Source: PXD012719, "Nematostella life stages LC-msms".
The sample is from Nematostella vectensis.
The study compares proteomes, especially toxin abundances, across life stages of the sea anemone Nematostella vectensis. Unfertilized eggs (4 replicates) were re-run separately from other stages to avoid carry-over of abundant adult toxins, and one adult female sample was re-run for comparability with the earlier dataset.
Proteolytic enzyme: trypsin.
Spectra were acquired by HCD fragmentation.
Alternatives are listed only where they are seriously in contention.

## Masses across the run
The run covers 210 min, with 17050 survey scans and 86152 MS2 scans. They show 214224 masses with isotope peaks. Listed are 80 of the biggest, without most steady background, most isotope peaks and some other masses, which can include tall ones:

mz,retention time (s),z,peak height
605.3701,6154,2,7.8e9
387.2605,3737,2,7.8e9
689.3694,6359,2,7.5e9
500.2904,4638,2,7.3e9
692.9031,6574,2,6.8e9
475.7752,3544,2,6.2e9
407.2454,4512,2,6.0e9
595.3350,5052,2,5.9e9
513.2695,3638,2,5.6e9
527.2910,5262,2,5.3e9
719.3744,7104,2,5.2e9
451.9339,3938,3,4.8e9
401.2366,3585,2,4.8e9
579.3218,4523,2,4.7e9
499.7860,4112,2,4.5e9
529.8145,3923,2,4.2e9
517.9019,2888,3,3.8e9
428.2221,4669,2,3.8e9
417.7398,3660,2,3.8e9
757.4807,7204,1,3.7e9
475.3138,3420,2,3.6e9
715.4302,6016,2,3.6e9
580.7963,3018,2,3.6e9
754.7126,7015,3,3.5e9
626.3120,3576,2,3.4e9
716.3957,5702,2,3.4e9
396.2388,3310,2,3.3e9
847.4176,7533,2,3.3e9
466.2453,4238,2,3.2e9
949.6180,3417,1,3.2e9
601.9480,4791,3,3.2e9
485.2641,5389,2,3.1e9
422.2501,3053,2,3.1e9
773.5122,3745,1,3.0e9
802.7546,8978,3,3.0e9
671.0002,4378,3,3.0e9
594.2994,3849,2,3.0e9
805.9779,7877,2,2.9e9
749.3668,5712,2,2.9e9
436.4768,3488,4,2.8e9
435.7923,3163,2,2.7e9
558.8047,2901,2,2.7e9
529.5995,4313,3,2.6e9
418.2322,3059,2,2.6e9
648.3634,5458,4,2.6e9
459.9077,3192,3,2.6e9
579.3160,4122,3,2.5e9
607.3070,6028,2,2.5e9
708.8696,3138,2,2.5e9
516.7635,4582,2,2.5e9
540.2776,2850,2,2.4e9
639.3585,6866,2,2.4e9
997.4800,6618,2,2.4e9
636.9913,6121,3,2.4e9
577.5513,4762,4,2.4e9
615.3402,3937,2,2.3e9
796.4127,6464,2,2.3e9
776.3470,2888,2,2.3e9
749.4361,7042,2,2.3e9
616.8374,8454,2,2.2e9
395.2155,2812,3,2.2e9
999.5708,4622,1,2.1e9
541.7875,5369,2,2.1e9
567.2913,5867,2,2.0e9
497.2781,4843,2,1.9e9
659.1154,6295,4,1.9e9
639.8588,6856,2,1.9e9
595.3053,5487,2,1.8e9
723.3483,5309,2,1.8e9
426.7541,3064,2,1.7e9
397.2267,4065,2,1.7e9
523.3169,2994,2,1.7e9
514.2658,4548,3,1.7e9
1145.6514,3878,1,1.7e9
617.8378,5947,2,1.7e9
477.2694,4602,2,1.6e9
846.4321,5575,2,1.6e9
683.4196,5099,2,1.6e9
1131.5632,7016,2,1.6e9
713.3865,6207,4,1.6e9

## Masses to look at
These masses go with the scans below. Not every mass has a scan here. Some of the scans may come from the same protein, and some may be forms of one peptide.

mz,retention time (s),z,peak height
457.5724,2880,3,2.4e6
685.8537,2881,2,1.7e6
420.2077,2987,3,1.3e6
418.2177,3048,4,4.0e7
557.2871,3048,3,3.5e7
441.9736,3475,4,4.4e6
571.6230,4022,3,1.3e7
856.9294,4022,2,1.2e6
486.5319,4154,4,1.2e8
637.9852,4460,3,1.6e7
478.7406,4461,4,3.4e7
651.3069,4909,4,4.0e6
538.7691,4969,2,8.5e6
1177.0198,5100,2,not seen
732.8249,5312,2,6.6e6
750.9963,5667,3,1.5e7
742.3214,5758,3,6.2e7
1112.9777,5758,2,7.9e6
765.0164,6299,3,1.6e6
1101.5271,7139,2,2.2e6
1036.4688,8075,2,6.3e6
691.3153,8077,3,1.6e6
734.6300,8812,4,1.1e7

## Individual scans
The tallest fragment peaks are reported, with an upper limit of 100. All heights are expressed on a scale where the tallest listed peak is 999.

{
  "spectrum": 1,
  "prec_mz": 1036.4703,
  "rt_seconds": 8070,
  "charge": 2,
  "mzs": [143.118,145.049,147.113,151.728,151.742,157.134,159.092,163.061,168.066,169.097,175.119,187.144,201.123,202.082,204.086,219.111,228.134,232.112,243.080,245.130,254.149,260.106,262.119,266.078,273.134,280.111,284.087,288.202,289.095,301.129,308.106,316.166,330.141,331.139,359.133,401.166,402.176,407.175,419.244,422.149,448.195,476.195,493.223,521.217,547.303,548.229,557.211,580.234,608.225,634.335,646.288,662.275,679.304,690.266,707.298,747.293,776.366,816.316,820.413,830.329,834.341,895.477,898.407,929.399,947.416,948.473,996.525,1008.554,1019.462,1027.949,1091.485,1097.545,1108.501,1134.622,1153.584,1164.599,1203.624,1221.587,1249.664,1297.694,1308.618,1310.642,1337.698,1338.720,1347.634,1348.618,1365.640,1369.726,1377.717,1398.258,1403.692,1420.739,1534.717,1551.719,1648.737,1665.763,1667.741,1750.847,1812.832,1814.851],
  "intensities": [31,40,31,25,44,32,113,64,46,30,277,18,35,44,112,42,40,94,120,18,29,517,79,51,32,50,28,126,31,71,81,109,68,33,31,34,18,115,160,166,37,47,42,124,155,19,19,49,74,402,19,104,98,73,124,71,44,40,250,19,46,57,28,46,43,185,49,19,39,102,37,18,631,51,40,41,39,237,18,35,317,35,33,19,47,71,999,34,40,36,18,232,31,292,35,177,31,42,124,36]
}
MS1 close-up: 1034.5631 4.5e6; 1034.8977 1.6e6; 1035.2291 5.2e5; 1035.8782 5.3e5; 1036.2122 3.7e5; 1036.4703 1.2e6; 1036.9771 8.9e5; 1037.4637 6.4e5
Peaks accounted for:
159.092: imm W
175.119: y1
201.123: internal SI
232.112: a2
245.130: internal MI
260.106: b2
262.119: internal FN
273.134: internal NW-28
280.111: internal C[Carbamidomethyl]F-28
288.202: y2
289.095: internal C[Carbamidomethyl]Q
301.129: internal NW
308.106: internal C[Carbamidomethyl]F
331.139: internal WGS
402.176: internal QWS
407.175: b3
419.244: y3
422.149: internal C[Carbamidomethyl]FN
448.195: internal FNW
493.223: a4
521.217: b4
547.303: y4
608.225: internal C[Carbamidomethyl]FNW
634.335: y5
679.304: a5
690.266: b5-17
707.298: b5
747.293: b6-17
776.366: y12^2
820.413: y6
898.407: y14-17^2
947.416: b8-17
948.473: y7
1027.949: parent-17^2
1091.485: y8-17
1108.501: y8
1221.587: y9
1308.618: y10
1347.634: y11-18
1348.618: y11-17
1365.640: y11
1551.719: y12
1648.737: y13-17
1665.763: y13
1812.832: y14
Rank 1: VC[Carbamidomethyl]FNWGSIC[Carbamidomethyl]QWSQMIR
Conf.: high

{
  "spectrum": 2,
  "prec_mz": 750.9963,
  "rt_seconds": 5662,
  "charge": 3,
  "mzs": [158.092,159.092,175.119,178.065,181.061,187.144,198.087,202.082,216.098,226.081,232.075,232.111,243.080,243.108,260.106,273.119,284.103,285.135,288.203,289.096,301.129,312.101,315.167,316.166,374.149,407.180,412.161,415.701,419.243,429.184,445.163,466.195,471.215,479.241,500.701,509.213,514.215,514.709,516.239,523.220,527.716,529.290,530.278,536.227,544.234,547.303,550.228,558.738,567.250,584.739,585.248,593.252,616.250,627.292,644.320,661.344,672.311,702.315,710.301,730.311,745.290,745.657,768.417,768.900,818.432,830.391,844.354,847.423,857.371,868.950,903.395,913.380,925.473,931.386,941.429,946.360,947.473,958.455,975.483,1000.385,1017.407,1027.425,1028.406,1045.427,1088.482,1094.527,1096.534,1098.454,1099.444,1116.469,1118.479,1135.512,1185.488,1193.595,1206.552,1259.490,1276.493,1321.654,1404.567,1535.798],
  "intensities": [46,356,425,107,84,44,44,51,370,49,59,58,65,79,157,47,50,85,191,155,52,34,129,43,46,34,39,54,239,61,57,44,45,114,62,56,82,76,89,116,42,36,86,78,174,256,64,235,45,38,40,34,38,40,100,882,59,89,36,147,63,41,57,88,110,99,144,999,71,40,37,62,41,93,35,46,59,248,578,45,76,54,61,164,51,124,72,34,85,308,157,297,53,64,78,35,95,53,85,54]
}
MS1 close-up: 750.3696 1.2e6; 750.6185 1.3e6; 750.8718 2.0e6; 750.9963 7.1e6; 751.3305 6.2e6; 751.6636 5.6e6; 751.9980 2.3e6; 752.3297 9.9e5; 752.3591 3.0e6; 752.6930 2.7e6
Peaks accounted for: no assignments
Rank 1: unknown

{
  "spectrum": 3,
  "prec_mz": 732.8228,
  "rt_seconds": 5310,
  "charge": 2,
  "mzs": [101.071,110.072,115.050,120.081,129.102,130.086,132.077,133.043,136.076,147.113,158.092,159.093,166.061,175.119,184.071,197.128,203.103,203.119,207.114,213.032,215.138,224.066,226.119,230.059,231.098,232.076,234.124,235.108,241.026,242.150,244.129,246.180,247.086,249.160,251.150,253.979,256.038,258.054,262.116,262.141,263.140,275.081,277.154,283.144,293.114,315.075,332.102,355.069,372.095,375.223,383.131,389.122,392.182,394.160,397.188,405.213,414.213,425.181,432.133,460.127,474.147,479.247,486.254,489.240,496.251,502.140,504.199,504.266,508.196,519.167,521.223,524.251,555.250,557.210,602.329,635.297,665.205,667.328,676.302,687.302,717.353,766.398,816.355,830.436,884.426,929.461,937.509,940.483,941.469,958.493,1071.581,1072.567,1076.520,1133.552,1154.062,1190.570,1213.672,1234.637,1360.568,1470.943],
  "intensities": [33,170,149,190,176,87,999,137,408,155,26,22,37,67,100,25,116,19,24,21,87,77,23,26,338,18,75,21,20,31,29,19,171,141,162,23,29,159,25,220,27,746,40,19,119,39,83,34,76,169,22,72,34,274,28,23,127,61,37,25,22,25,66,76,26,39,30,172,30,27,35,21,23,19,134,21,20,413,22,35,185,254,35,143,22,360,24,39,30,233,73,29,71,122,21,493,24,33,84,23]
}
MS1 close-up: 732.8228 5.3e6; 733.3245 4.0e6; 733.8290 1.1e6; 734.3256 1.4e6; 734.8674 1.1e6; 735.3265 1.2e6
Peaks accounted for:
115.050: internal GG
120.081: imm F
129.102: y1-18
130.086: y1-17
133.043: imm C(cam)
136.076: imm Y
147.113: y1
244.129: y2-18
247.086: a2
258.054: b2-17
262.116: internal GGF
262.141: y2
263.140: internal YV
275.081: b2
293.114: internal YE
315.075: b3-17
332.102: b3
372.095: b4-17
375.223: y3
389.122: b4
392.182: internal VYE
425.181: internal GGFY
486.254: y4-18
504.266: y4
519.167: b5-17
521.223: internal YELD
667.328: y5
766.398: y6
929.461: y7
1076.520: y8
1133.552: y9
1190.570: y10
Rank 1: NC[Carbamidomethyl]GGFYVYELDK
Conf.: fairly high

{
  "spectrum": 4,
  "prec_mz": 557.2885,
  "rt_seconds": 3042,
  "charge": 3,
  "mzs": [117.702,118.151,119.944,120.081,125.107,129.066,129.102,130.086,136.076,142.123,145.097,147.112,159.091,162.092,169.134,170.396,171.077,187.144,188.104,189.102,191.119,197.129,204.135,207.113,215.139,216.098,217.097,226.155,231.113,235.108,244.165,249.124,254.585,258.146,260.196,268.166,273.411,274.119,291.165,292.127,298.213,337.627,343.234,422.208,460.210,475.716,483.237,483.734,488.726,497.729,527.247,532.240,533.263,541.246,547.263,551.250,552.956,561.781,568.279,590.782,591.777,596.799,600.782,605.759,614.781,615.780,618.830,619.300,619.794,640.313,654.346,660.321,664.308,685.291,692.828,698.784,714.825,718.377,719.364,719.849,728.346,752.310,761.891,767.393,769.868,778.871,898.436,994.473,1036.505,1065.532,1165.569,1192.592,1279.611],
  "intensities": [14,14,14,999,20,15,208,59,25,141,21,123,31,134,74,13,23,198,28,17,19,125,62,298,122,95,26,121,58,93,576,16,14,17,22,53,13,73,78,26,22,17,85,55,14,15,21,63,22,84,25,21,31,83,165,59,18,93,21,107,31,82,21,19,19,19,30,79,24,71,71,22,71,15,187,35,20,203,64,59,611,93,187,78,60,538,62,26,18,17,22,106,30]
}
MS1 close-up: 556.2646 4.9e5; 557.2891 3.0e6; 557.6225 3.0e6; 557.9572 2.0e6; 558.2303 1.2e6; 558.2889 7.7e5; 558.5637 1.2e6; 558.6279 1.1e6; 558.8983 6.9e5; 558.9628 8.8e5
Peaks accounted for:
120.081: imm F
129.102: y1-18
130.086: y1-17
147.112: y1
207.113: a2
216.098: internal SGA
217.097: b2-18
226.155: y2-18
235.108: b2
244.165: y2
274.119: b3-18
292.127: b3
343.234: y3
614.781: b12^2
618.830: y11^2
654.346: y12^2
664.308: b13^2
718.377: y14^2
761.891: y15^2
Rank 1: FSGAAGDRMPTHVVPK
Conf.: high

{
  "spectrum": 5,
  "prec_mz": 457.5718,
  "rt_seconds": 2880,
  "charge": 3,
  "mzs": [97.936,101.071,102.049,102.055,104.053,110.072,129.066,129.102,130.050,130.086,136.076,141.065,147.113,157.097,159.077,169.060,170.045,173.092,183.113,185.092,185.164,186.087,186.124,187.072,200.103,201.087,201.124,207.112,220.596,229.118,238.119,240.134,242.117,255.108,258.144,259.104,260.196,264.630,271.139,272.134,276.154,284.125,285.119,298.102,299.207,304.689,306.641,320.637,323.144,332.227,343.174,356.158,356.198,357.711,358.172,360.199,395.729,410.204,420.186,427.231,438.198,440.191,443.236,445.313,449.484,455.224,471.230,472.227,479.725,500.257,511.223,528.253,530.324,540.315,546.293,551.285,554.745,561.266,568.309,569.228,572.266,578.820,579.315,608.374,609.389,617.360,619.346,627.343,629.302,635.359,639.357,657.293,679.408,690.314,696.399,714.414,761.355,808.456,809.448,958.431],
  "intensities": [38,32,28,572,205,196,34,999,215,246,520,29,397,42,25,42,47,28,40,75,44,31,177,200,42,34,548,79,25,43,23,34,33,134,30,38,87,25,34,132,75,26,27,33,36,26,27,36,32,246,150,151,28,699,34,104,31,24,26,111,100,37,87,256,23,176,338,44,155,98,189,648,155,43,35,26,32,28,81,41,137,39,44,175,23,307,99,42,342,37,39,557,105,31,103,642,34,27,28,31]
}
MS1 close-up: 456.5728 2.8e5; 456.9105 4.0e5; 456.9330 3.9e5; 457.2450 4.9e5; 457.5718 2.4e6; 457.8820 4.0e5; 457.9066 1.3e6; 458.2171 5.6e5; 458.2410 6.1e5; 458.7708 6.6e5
Peaks accounted for:
101.071: imm Q
102.055: imm E
129.102: y1-18
130.086: y1-17
147.113: y1
255.108: b2-17
259.104: internal SGN
260.196: y2
264.630: b5^2
271.139: internal GNV
272.134: b2
284.125: internal GEP
320.637: b6-17^2
343.174: b3
356.158: internal PSGN
357.711: y7^2
358.172: internal SGNV
443.236: a4
455.224: internal PSGNV
471.230: b4
500.257: a5
511.223: b5-17
528.253: b5
530.324: y5
568.309: internal PSGNVL
617.360: y6
629.302: a6
657.293: b6
696.399: y7-18
714.414: y7
Rank 1: DRAQGEPSGNVLK
Conf.: high

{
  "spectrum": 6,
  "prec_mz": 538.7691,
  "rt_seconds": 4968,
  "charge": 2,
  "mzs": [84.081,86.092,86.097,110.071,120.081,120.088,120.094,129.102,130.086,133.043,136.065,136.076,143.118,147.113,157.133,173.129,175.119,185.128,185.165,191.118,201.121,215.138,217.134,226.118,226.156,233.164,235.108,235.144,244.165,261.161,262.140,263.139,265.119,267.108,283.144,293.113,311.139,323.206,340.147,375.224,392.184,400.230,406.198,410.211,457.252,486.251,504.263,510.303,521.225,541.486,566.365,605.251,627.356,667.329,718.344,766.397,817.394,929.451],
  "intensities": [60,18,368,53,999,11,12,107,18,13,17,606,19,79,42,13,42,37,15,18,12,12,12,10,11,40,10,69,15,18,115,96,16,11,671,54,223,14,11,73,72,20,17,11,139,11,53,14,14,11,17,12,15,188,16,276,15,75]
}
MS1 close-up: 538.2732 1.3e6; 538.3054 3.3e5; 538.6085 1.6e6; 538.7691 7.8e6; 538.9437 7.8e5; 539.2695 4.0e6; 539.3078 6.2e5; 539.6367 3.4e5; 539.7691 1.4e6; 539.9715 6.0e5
Compared with scan 3, this peptide measures about 388.11 Da lighter. Recurring here: that scan's y1, y2, y3, y4, y5 and y6.
Peaks accounted for:
84.081: imm K-17
86.097: imm L/I
120.081: imm F
129.102: y1-18
130.086: y1-17
136.076: imm Y
147.113: y1
235.144: internal YV-28
262.140: y2
263.139: internal YV
265.119: internal YE-28
283.144: a2
293.113: internal YE
311.139: b2
375.224: y3
392.184: internal VYE
406.198: internal YEL
410.211: b3
486.251: y4-18
504.263: y4
521.225: internal YELD
667.329: y5
766.397: y6
Rank 1: FYVYELDK
Conf.: high

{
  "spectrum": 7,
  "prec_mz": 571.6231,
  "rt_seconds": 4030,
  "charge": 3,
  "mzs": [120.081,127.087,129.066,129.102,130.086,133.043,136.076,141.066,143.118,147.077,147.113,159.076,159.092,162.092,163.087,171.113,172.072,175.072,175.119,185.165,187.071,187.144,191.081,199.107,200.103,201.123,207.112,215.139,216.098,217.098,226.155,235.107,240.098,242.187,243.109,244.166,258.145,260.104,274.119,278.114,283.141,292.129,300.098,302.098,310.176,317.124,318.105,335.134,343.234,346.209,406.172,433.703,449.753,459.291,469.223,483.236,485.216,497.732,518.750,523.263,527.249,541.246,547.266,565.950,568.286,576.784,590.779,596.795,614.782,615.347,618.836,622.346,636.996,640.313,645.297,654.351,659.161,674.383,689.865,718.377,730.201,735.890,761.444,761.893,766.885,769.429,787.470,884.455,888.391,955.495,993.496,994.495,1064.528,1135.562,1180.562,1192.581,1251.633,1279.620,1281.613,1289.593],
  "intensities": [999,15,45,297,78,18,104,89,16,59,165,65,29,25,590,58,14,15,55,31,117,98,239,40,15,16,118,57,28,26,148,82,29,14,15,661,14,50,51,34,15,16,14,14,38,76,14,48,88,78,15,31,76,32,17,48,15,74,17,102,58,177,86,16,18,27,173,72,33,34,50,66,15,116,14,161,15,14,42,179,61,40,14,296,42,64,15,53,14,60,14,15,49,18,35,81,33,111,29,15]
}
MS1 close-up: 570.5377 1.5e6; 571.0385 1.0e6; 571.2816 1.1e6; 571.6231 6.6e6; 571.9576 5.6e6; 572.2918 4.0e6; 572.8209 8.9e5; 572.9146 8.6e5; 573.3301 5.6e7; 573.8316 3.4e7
Against scan 4, the neutral mass is about 43.00 Da heavier. Shared peaks include that scan's y1, y2, y3, y12^2, y14^2 and y15^2. Moved by the same mass: scan 4's b2 to 278.114, b3 to 335.134.
Peaks accounted for:
120.081: imm F
129.066: internal GA
129.102: y1-18
130.086: y1-17
147.113: y1
163.087: a1
171.113: internal PT-28
191.081: b1
199.107: internal PT
200.103: internal GAA
216.098: internal SGA
226.155: y2-18
244.166: y2
260.104: b2-18
278.114: b2
317.124: b3-18
335.134: b3
343.234: y3
406.172: b4
565.950: parent-17^3
654.351: y12^2
689.865: y13^2
718.377: y14^2
761.893: y15^2
Rank 1: [Carbamyl]-FSGAAGDRMPTHVVPK
Conf.: fairly high

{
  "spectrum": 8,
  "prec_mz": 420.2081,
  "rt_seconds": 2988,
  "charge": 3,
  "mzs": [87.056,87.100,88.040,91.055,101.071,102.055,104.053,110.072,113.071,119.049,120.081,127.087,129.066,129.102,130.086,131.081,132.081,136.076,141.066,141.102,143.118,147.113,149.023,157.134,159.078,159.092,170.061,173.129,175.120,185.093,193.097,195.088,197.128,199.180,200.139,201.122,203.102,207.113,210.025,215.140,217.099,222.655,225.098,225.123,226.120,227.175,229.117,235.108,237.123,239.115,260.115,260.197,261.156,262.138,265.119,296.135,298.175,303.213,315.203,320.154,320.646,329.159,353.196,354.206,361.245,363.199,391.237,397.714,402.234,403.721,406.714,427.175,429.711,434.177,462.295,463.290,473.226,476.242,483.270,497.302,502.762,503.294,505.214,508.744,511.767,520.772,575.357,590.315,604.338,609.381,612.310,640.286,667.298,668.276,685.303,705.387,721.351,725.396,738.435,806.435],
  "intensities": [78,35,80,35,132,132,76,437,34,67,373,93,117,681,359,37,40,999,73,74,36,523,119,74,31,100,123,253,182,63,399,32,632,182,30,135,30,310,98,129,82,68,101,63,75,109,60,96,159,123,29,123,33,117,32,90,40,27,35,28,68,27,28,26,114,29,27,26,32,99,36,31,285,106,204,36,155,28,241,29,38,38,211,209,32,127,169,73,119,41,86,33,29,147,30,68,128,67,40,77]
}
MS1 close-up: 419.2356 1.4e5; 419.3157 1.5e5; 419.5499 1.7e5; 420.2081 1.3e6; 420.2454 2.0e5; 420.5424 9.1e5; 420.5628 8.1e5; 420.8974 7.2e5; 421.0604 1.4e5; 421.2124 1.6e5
Peaks accounted for:
87.056: imm N
88.040: imm D
102.055: a1
104.053: imm M
110.072: imm H
129.102: y1-18
130.086: y1-17
147.113: y1
215.140: a2
225.123: b2-18
262.138: y2
296.135: internal ASH
427.175: internal ASHM
429.711: y7^2
473.226: y8^2
508.744: y9^2
590.315: y5
721.351: y6
Rank 1: ELASHMTNIDK
Conf.: high

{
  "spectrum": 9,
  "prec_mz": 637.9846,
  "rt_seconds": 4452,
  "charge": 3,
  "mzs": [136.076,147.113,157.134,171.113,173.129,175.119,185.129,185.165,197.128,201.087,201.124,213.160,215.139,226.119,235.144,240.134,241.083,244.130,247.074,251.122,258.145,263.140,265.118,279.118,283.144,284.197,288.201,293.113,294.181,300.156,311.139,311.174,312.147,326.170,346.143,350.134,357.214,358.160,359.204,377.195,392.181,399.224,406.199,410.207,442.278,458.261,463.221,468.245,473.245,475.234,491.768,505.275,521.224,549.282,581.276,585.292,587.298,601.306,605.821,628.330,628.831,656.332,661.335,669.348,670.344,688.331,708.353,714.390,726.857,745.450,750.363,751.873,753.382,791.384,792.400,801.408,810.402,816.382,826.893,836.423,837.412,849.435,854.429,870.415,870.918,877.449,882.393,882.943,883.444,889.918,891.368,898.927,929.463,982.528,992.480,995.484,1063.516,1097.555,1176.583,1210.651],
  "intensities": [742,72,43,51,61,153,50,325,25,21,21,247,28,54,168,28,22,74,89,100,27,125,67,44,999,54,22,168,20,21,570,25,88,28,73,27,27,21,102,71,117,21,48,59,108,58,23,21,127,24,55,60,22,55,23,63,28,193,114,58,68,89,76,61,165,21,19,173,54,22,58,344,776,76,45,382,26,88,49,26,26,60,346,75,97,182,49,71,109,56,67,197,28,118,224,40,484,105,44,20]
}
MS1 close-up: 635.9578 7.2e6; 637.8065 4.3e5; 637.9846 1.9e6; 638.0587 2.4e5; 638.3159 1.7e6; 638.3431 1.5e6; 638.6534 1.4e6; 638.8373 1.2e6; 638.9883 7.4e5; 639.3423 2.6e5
Against scan 6, this peptide measures about 835.41 Da heavier. The peaks in common include that scan's b2 and b3. Shifted by that mass: scan 6's y1 to 982.528 (y8 here), y2 to 1097.555 (y9 here), y3 to 1210.651 (y10 here).
Peaks accounted for:
136.076: imm Y
175.119: y1
235.144: internal YV-28
244.130: internal DK
263.140: internal YV
265.118: internal YE-28
283.144: a2
288.201: y2
293.113: internal YE
311.139: b2
357.214: internal LDK
358.160: internal ELD
377.195: y6^2
392.181: internal VYE
406.199: internal YEL
410.207: b3
458.261: internal LDKT
491.768: y8^2
521.224: internal YELD
549.282: y9^2
585.292: y4
605.821: y10^2
656.332: y5
661.335: y11-18^2
670.344: y11^2
751.873: y12^2
753.382: y6
792.400: y13-18^2
801.408: y13^2
836.423: y7-18
837.412: y7-17
854.429: y7
882.943: y14^2
883.444: y14^2 isotope
982.528: y8
1097.555: y9
1210.651: y10
Rank 1: FYVYELDKTPAC[Carbamidomethyl]HLR
Conf.: high

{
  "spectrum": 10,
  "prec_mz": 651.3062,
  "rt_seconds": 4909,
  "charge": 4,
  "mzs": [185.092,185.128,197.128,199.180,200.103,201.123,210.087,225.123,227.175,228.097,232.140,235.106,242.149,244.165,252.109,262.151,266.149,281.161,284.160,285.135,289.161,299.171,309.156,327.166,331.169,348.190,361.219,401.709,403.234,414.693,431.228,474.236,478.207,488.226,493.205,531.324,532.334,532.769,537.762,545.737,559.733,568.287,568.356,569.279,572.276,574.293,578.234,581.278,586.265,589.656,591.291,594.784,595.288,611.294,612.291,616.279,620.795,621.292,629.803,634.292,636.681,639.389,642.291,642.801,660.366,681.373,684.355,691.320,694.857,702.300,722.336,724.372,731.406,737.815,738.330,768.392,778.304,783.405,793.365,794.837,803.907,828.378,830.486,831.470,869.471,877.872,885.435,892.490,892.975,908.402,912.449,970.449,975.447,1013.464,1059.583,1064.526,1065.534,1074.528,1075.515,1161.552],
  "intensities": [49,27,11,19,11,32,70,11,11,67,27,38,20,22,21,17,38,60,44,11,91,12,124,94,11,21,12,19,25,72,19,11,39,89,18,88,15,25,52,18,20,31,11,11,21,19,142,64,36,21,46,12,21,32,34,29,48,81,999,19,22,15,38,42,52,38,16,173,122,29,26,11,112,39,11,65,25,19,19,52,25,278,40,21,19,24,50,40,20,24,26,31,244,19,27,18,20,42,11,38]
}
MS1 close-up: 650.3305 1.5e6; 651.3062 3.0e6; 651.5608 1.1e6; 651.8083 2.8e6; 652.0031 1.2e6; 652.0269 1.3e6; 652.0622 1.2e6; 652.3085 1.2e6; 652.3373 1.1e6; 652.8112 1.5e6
Peaks accounted for:
252.109: b2
262.151: y2
361.219: y3
531.324: y5
559.733: b10^2
616.279: b11^2
660.366: y6
702.300: b13^2
731.406: y7
737.815: b14^2
778.304: b7
794.837: b15^2
877.872: b17-18^2
Rank 1: NHC[Carbamidomethyl]GTHAPGWLN[Deamidated]GANPSVAEGIVSR
Conf.: fairly high

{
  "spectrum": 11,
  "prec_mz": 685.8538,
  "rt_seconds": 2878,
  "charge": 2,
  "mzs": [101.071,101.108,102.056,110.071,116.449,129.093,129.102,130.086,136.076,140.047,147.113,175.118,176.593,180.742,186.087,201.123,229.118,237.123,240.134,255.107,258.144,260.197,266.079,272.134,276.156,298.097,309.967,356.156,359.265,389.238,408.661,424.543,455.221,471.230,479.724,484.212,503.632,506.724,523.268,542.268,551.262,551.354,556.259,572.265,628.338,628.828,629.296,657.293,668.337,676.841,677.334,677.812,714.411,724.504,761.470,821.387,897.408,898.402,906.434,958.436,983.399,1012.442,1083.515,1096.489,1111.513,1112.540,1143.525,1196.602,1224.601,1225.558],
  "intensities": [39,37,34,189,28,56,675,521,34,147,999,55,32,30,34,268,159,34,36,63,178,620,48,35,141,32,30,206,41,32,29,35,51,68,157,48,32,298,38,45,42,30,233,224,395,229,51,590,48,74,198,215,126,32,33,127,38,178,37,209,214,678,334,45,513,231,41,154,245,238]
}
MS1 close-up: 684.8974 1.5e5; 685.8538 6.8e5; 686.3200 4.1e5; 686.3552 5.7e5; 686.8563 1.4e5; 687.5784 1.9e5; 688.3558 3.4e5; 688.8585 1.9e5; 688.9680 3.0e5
Same neutral mass as scan 5, at another charge and at about the same time. The peaks in common include that scan's b2, b4, b6, y1, y2 and y7.
Peaks accounted for:
101.071: imm Q
101.108: imm K
102.056: imm E
129.102: y1-18
130.086: y1-17
147.113: y1
186.087: internal QG
255.107: b2-17
260.197: y2
272.134: b2
356.156: internal PSGN
359.265: y3
455.221: internal PSGNV
471.230: b4
506.724: b10^2
556.259: b11^2
628.338: y12^2
629.296: a6
657.293: b6
677.334: parent-17^2
714.411: y7
898.402: b9
1012.442: b10
1083.515: a11
1111.513: b11
1196.602: a12
1224.601: b12
Rank 1: DRAQGEPSGNVLK
Conf.: high

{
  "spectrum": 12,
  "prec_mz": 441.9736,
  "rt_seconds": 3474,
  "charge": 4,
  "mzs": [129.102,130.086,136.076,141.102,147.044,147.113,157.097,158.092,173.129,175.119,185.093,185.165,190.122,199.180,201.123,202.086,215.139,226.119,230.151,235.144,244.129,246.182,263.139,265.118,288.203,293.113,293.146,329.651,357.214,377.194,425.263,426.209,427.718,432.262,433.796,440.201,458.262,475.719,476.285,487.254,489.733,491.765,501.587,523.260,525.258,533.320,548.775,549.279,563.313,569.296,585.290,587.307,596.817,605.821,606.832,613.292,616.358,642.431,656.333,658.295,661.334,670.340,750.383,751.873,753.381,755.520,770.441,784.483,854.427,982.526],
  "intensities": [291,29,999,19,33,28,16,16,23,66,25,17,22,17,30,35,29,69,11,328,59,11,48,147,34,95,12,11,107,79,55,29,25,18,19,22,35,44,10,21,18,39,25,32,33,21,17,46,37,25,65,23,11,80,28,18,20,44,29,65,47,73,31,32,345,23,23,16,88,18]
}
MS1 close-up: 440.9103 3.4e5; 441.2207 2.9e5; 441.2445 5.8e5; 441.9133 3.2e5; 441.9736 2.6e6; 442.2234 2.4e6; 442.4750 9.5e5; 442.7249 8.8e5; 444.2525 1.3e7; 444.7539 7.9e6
Relative to scan 9, the neutral mass is about 147.07 Da lighter. Recurring here: that scan's y6^2, y7, y8, y8^2, y9^2, y10^2, y11^2 and y12^2. Shifted by that mass: scan 9's b3 to 263.139 (b2 here).
Peaks accounted for:
136.076: imm Y
158.092: y1-17
175.119: y1
230.151: internal KT
235.144: a2
244.129: internal DK
263.139: b2
265.118: internal YE-28
288.203: y2
293.113: internal YE
293.146: y4^2
357.214: internal LDK
377.194: y6^2
425.263: y3
427.718: y7^2
458.262: internal LDKT
491.765: y8^2
501.587: y12^3
549.279: y9^2
585.290: y4
596.817: y10-18^2
605.821: y10^2
656.333: y5
661.334: y11-18^2
670.340: y11^2
751.873: y12^2
753.381: y6
854.427: y7
982.526: y8
Rank 1: YVYELDKTPAC[Carbamidomethyl]HLR
Conf.: high

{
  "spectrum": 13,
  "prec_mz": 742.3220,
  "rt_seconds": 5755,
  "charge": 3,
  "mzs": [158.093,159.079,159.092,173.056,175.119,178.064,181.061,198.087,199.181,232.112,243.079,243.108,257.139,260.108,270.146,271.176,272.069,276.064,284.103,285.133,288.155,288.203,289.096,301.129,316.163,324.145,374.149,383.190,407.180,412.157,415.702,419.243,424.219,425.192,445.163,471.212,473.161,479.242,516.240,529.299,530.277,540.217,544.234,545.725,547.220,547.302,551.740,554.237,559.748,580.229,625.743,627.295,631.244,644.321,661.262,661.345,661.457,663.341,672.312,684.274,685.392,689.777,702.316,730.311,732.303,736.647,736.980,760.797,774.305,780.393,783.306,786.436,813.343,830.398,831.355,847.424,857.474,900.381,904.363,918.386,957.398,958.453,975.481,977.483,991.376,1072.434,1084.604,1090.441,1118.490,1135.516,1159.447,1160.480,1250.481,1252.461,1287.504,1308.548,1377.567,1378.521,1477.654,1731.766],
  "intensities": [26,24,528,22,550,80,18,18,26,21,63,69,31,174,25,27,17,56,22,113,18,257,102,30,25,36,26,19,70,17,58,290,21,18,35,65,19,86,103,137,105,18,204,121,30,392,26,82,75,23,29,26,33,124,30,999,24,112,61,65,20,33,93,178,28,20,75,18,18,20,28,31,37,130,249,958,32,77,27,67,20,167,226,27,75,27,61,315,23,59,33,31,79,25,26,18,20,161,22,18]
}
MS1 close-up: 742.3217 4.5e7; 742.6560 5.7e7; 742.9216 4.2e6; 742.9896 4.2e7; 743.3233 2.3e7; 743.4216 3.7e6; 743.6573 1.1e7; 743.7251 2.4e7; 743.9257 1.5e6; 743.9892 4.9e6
Peaks accounted for:
158.093: y1-17
159.092: imm W
173.056: internal GD
175.119: y1
232.112: a2
243.108: internal NQ
257.139: internal FH-28
260.108: b2
271.176: y2-17
276.064: internal DC[Carbamidomethyl]
285.133: internal FH
288.203: y2
289.096: internal C[Carbamidomethyl]Q
301.129: internal WN
324.145: internal HW
374.149: internal NQM
407.180: b3
415.702: y6-17^2
419.243: y3
424.219: y6^2
425.192: internal HWT
445.163: internal C[Carbamidomethyl]FH
471.212: internal FHW
516.240: a4
530.277: y4-17
544.234: b4
545.725: b9^2
547.302: y4
559.748: y8-17^2
625.743: b10^2
631.244: internal C[Carbamidomethyl]FHW
644.321: y5-17
661.345: y5
689.777: b11^2
702.316: a5
730.311: b5
736.647: parent-17^3
774.305: b12-17^2
813.343: b6-18
830.398: y6-17
831.355: b6
847.424: y6
900.381: b7-18
918.386: b7
957.398: b8-18
958.453: y7-17
975.481: y7
1072.434: b9-18
1090.441: b9
1118.490: y8-17
1135.516: y8
1250.481: b10
1377.567: y11-17
1378.521: b11
Rank 1: VC[Carbamidomethyl]FHWTSGDC[Carbamidomethyl]QWNQMIR
Conf.: high

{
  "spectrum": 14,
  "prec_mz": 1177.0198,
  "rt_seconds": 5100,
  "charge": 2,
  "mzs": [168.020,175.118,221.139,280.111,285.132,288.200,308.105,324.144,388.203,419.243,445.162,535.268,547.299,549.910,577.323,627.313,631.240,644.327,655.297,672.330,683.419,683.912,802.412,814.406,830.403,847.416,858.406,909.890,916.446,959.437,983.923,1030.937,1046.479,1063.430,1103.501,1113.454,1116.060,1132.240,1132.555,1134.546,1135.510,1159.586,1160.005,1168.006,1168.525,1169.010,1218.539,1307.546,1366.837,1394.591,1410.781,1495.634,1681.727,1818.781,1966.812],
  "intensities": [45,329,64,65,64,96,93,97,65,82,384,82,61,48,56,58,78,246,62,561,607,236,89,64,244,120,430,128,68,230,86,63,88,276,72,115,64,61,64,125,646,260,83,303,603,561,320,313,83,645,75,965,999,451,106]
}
Relative to scan 13, this peptide measures about 128.08 Da heavier. Recurring here: scan 13's y1, y2, y3, y4, y6 and y8. Shifted by that mass: scan 13's b3 to 535.268 (b4 here), b4 to 672.330 (b5 here), b5 to 858.406 (b6 here), b6 to 959.437 (b7 here), b7 to 1046.479 (b8 here).
Peaks accounted for:
175.118: y1
280.111: internal C[Carbamidomethyl]F-28
285.132: internal FH
288.200: y2
308.105: internal C[Carbamidomethyl]F
324.144: internal HW
388.203: b3
419.243: y3
445.162: internal C[Carbamidomethyl]FH
535.268: b4
547.299: y4
631.240: internal C[Carbamidomethyl]FHW
644.327: y5-17
655.297: b5-17
672.330: b5
830.403: y6-17
847.416: y6
858.406: b6
909.890: y14^2
959.437: b7
1046.479: b8
1063.430: y16^2
1103.501: b9
1135.510: y8
1168.006: parent-18^2
1168.525: parent-17^2
1218.539: b10
1307.546: y10
1394.591: y11
1495.634: y12
1681.727: y13
1818.781: y14
Rank 1: KVC[Carbamidomethyl]FHWTSGDC[Carbamidomethyl]QWNQMIR
Conf.: high

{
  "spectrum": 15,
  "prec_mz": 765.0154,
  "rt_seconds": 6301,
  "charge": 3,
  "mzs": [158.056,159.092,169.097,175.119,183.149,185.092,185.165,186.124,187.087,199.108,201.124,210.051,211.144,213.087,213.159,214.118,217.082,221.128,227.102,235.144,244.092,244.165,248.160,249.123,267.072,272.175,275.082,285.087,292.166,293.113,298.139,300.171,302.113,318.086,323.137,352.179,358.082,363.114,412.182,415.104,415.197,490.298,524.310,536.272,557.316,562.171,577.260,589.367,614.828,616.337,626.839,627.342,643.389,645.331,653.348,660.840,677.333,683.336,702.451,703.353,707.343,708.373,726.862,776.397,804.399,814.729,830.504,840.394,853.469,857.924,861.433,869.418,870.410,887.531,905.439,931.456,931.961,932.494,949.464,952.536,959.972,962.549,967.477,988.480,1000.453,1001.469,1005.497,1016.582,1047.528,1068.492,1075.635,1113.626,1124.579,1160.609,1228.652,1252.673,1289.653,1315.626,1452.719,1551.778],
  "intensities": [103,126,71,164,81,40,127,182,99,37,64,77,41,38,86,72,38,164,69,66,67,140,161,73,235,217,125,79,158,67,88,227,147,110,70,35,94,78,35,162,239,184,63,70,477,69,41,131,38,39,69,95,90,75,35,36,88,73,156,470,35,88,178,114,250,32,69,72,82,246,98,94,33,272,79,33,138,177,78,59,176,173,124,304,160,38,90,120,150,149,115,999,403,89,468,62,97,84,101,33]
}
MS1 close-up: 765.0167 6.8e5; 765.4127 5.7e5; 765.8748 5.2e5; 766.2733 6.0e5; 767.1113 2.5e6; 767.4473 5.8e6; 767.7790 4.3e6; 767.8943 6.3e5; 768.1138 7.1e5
Peaks accounted for:
158.056: b1
175.119: y1
275.082: internal C[Carbamidomethyl]GG
318.086: b2
352.179: y6^2
358.082: b3-17
415.104: b4-17
562.171: b5-17
645.331: y11^2
703.353: y6
726.862: y12^2
776.397: y13^2
804.399: y7
857.924: y14^2
931.456: y15^2
932.494: y8
959.972: y16^2
988.480: y17^2
1047.528: y9
1068.492: y18^2
1160.609: y10
1289.653: y11
1452.719: y12
1551.778: y13
Rank 1: [Carbamyl]-NC[Carbamidomethyl]GGFYVYELDKTPAC[Carbamidomethyl]SLR
Conf.: medium

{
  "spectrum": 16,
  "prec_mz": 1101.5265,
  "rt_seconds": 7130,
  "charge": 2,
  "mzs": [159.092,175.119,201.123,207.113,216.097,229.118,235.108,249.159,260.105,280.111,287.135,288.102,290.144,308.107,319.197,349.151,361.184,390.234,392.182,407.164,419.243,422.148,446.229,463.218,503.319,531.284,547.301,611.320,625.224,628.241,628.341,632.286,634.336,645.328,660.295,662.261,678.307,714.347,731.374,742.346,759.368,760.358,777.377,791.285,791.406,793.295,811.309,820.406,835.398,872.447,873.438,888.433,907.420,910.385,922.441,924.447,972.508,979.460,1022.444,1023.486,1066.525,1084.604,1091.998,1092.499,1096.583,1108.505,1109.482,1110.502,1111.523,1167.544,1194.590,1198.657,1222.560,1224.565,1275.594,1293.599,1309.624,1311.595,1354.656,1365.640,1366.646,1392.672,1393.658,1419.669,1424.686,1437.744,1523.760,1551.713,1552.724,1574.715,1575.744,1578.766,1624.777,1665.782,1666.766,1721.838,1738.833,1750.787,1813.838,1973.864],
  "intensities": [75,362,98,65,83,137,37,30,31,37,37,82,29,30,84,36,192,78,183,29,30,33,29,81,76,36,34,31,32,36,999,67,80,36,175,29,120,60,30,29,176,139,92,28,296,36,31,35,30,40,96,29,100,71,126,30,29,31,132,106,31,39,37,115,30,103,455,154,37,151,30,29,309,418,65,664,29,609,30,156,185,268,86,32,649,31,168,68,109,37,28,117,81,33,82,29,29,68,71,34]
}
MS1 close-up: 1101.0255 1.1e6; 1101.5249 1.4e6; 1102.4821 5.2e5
Peaks accounted for:
175.119: y1
201.123: a2
207.113: internal YA-28
216.097: internal NT
229.118: b2
235.108: internal YA
287.135: internal ANT
290.144: y2
349.151: internal YAN
361.184: y3
392.182: b3
463.218: b4
531.284: y5
611.320: y6-17
628.341: y6
660.295: b6-18
678.307: b6
759.368: b7-18
760.358: b7-17
777.377: b7
791.406: y7
872.447: b8-18
873.438: b8-17
922.441: y8
1023.486: y9
1092.499: parent-17^2
1167.544: y11
1224.565: y12
1293.599: y13-18
1311.595: y13
1424.686: y14
1523.760: y15
1624.777: y16
1721.838: y17-17
1738.833: y17
Rank 1: DLYANTVLSGGSTMYPGIADR selected as M+1
Conf.: fairly high

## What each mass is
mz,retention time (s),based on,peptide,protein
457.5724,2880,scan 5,DRAQGEPSGNVLK,UMOD/GP2/OIT3-like D8C domain-containing protein (A7S1S9)
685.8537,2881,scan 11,DRAQGEPSGNVLK,UMOD/GP2/OIT3-like D8C domain-containing protein (A7S1S9)
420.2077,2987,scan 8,ELASHMTNIDK,UMOD/GP2/OIT3-like D8C domain-containing protein (A7S1S9)
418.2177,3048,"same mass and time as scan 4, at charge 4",FSGAAGDRMPTHVVPK,UMOD/GP2/OIT3-like D8C domain-containing protein (A7S1S9)
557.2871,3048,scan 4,FSGAAGDRMPTHVVPK,UMOD/GP2/OIT3-like D8C domain-containing protein (A7S1S9)
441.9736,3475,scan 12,YVYELDKTPAC[Carbamidomethyl]HLR,UMOD/GP2/OIT3-like D8C domain-containing protein (A7S1S9)
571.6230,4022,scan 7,[Carbamyl]-FSGAAGDRMPTHVVPK,UMOD/GP2/OIT3-like D8C domain-containing protein (A7S1S9)
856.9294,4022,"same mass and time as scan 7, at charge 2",[Carbamyl]-FSGAAGDRMPTHVVPK,UMOD/GP2/OIT3-like D8C domain-containing protein (A7S1S9)
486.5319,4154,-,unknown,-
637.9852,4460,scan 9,FYVYELDKTPAC[Carbamidomethyl]HLR,UMOD/GP2/OIT3-like D8C domain-containing protein (A7S1S9)
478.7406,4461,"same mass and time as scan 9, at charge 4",FYVYELDKTPAC[Carbamidomethyl]HLR,UMOD/GP2/OIT3-like D8C domain-containing protein (A7S1S9)
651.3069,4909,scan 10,NHC[Carbamidomethyl]GTHAPGWLN[Deamidated]GANPSVAEGIVSR,UMOD/GP2/OIT3-like D8C domain-containing protein (A7S1S9)
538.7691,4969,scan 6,FYVYELDK,UMOD/GP2/OIT3-like D8C domain-containing protein (A7S1S9)
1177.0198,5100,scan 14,KVC[Carbamidomethyl]FHWTSGDC[Carbamidomethyl]QWNQMIR,UMOD/GP2/OIT3-like D8C domain-containing protein (A7S1S9)
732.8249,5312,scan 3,NC[Carbamidomethyl]GGFYVYELDK,UMOD/GP2/OIT3-like D8C domain-containing protein (A7S1S9)
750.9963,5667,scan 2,unknown,-
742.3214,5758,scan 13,VC[Carbamidomethyl]FHWTSGDC[Carbamidomethyl]QWNQMIR,UMOD/GP2/OIT3-like D8C domain-containing protein (A7S1S9)
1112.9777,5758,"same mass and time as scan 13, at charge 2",VC[Carbamidomethyl]FHWTSGDC[Carbamidomethyl]QWNQMIR,UMOD/GP2/OIT3-like D8C domain-containing protein (A7S1S9)
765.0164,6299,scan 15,[Carbamyl]-NC[Carbamidomethyl]GGFYVYELDKTPAC[Carbamidomethyl]SLR (uncertain),"UMOD/GP2/OIT3-like D8C domain-containing protein (A7S1S9), if the peptide is right"
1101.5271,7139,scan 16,DLYANTVLSGGSTMYPGIADR selected as M+1,a variant or close relative of Actin (A7SEB1)
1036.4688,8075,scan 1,VC[Carbamidomethyl]FNWGSIC[Carbamidomethyl]QWSQMIR,UMOD/GP2/OIT3-like D8C domain-containing protein (A7S1S9)
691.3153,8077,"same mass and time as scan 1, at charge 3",VC[Carbamidomethyl]FNWGSIC[Carbamidomethyl]QWSQMIR,UMOD/GP2/OIT3-like D8C domain-containing protein (A7S1S9)
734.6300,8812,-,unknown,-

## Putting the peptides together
- Scans 1, 3, 4, 5, 6, 7, 8, 9, 10, 11, 12, 13 and 14: 11 peptides of UMOD/GP2/OIT3-like D8C domain-containing protein (NEMVEDRAFT_v1g242253, A7S1S9). These scans cover residues 32-44, 58-116, 119-137, 248-263 and 619-629 of its 666 residues. Scan 15 may belong here too.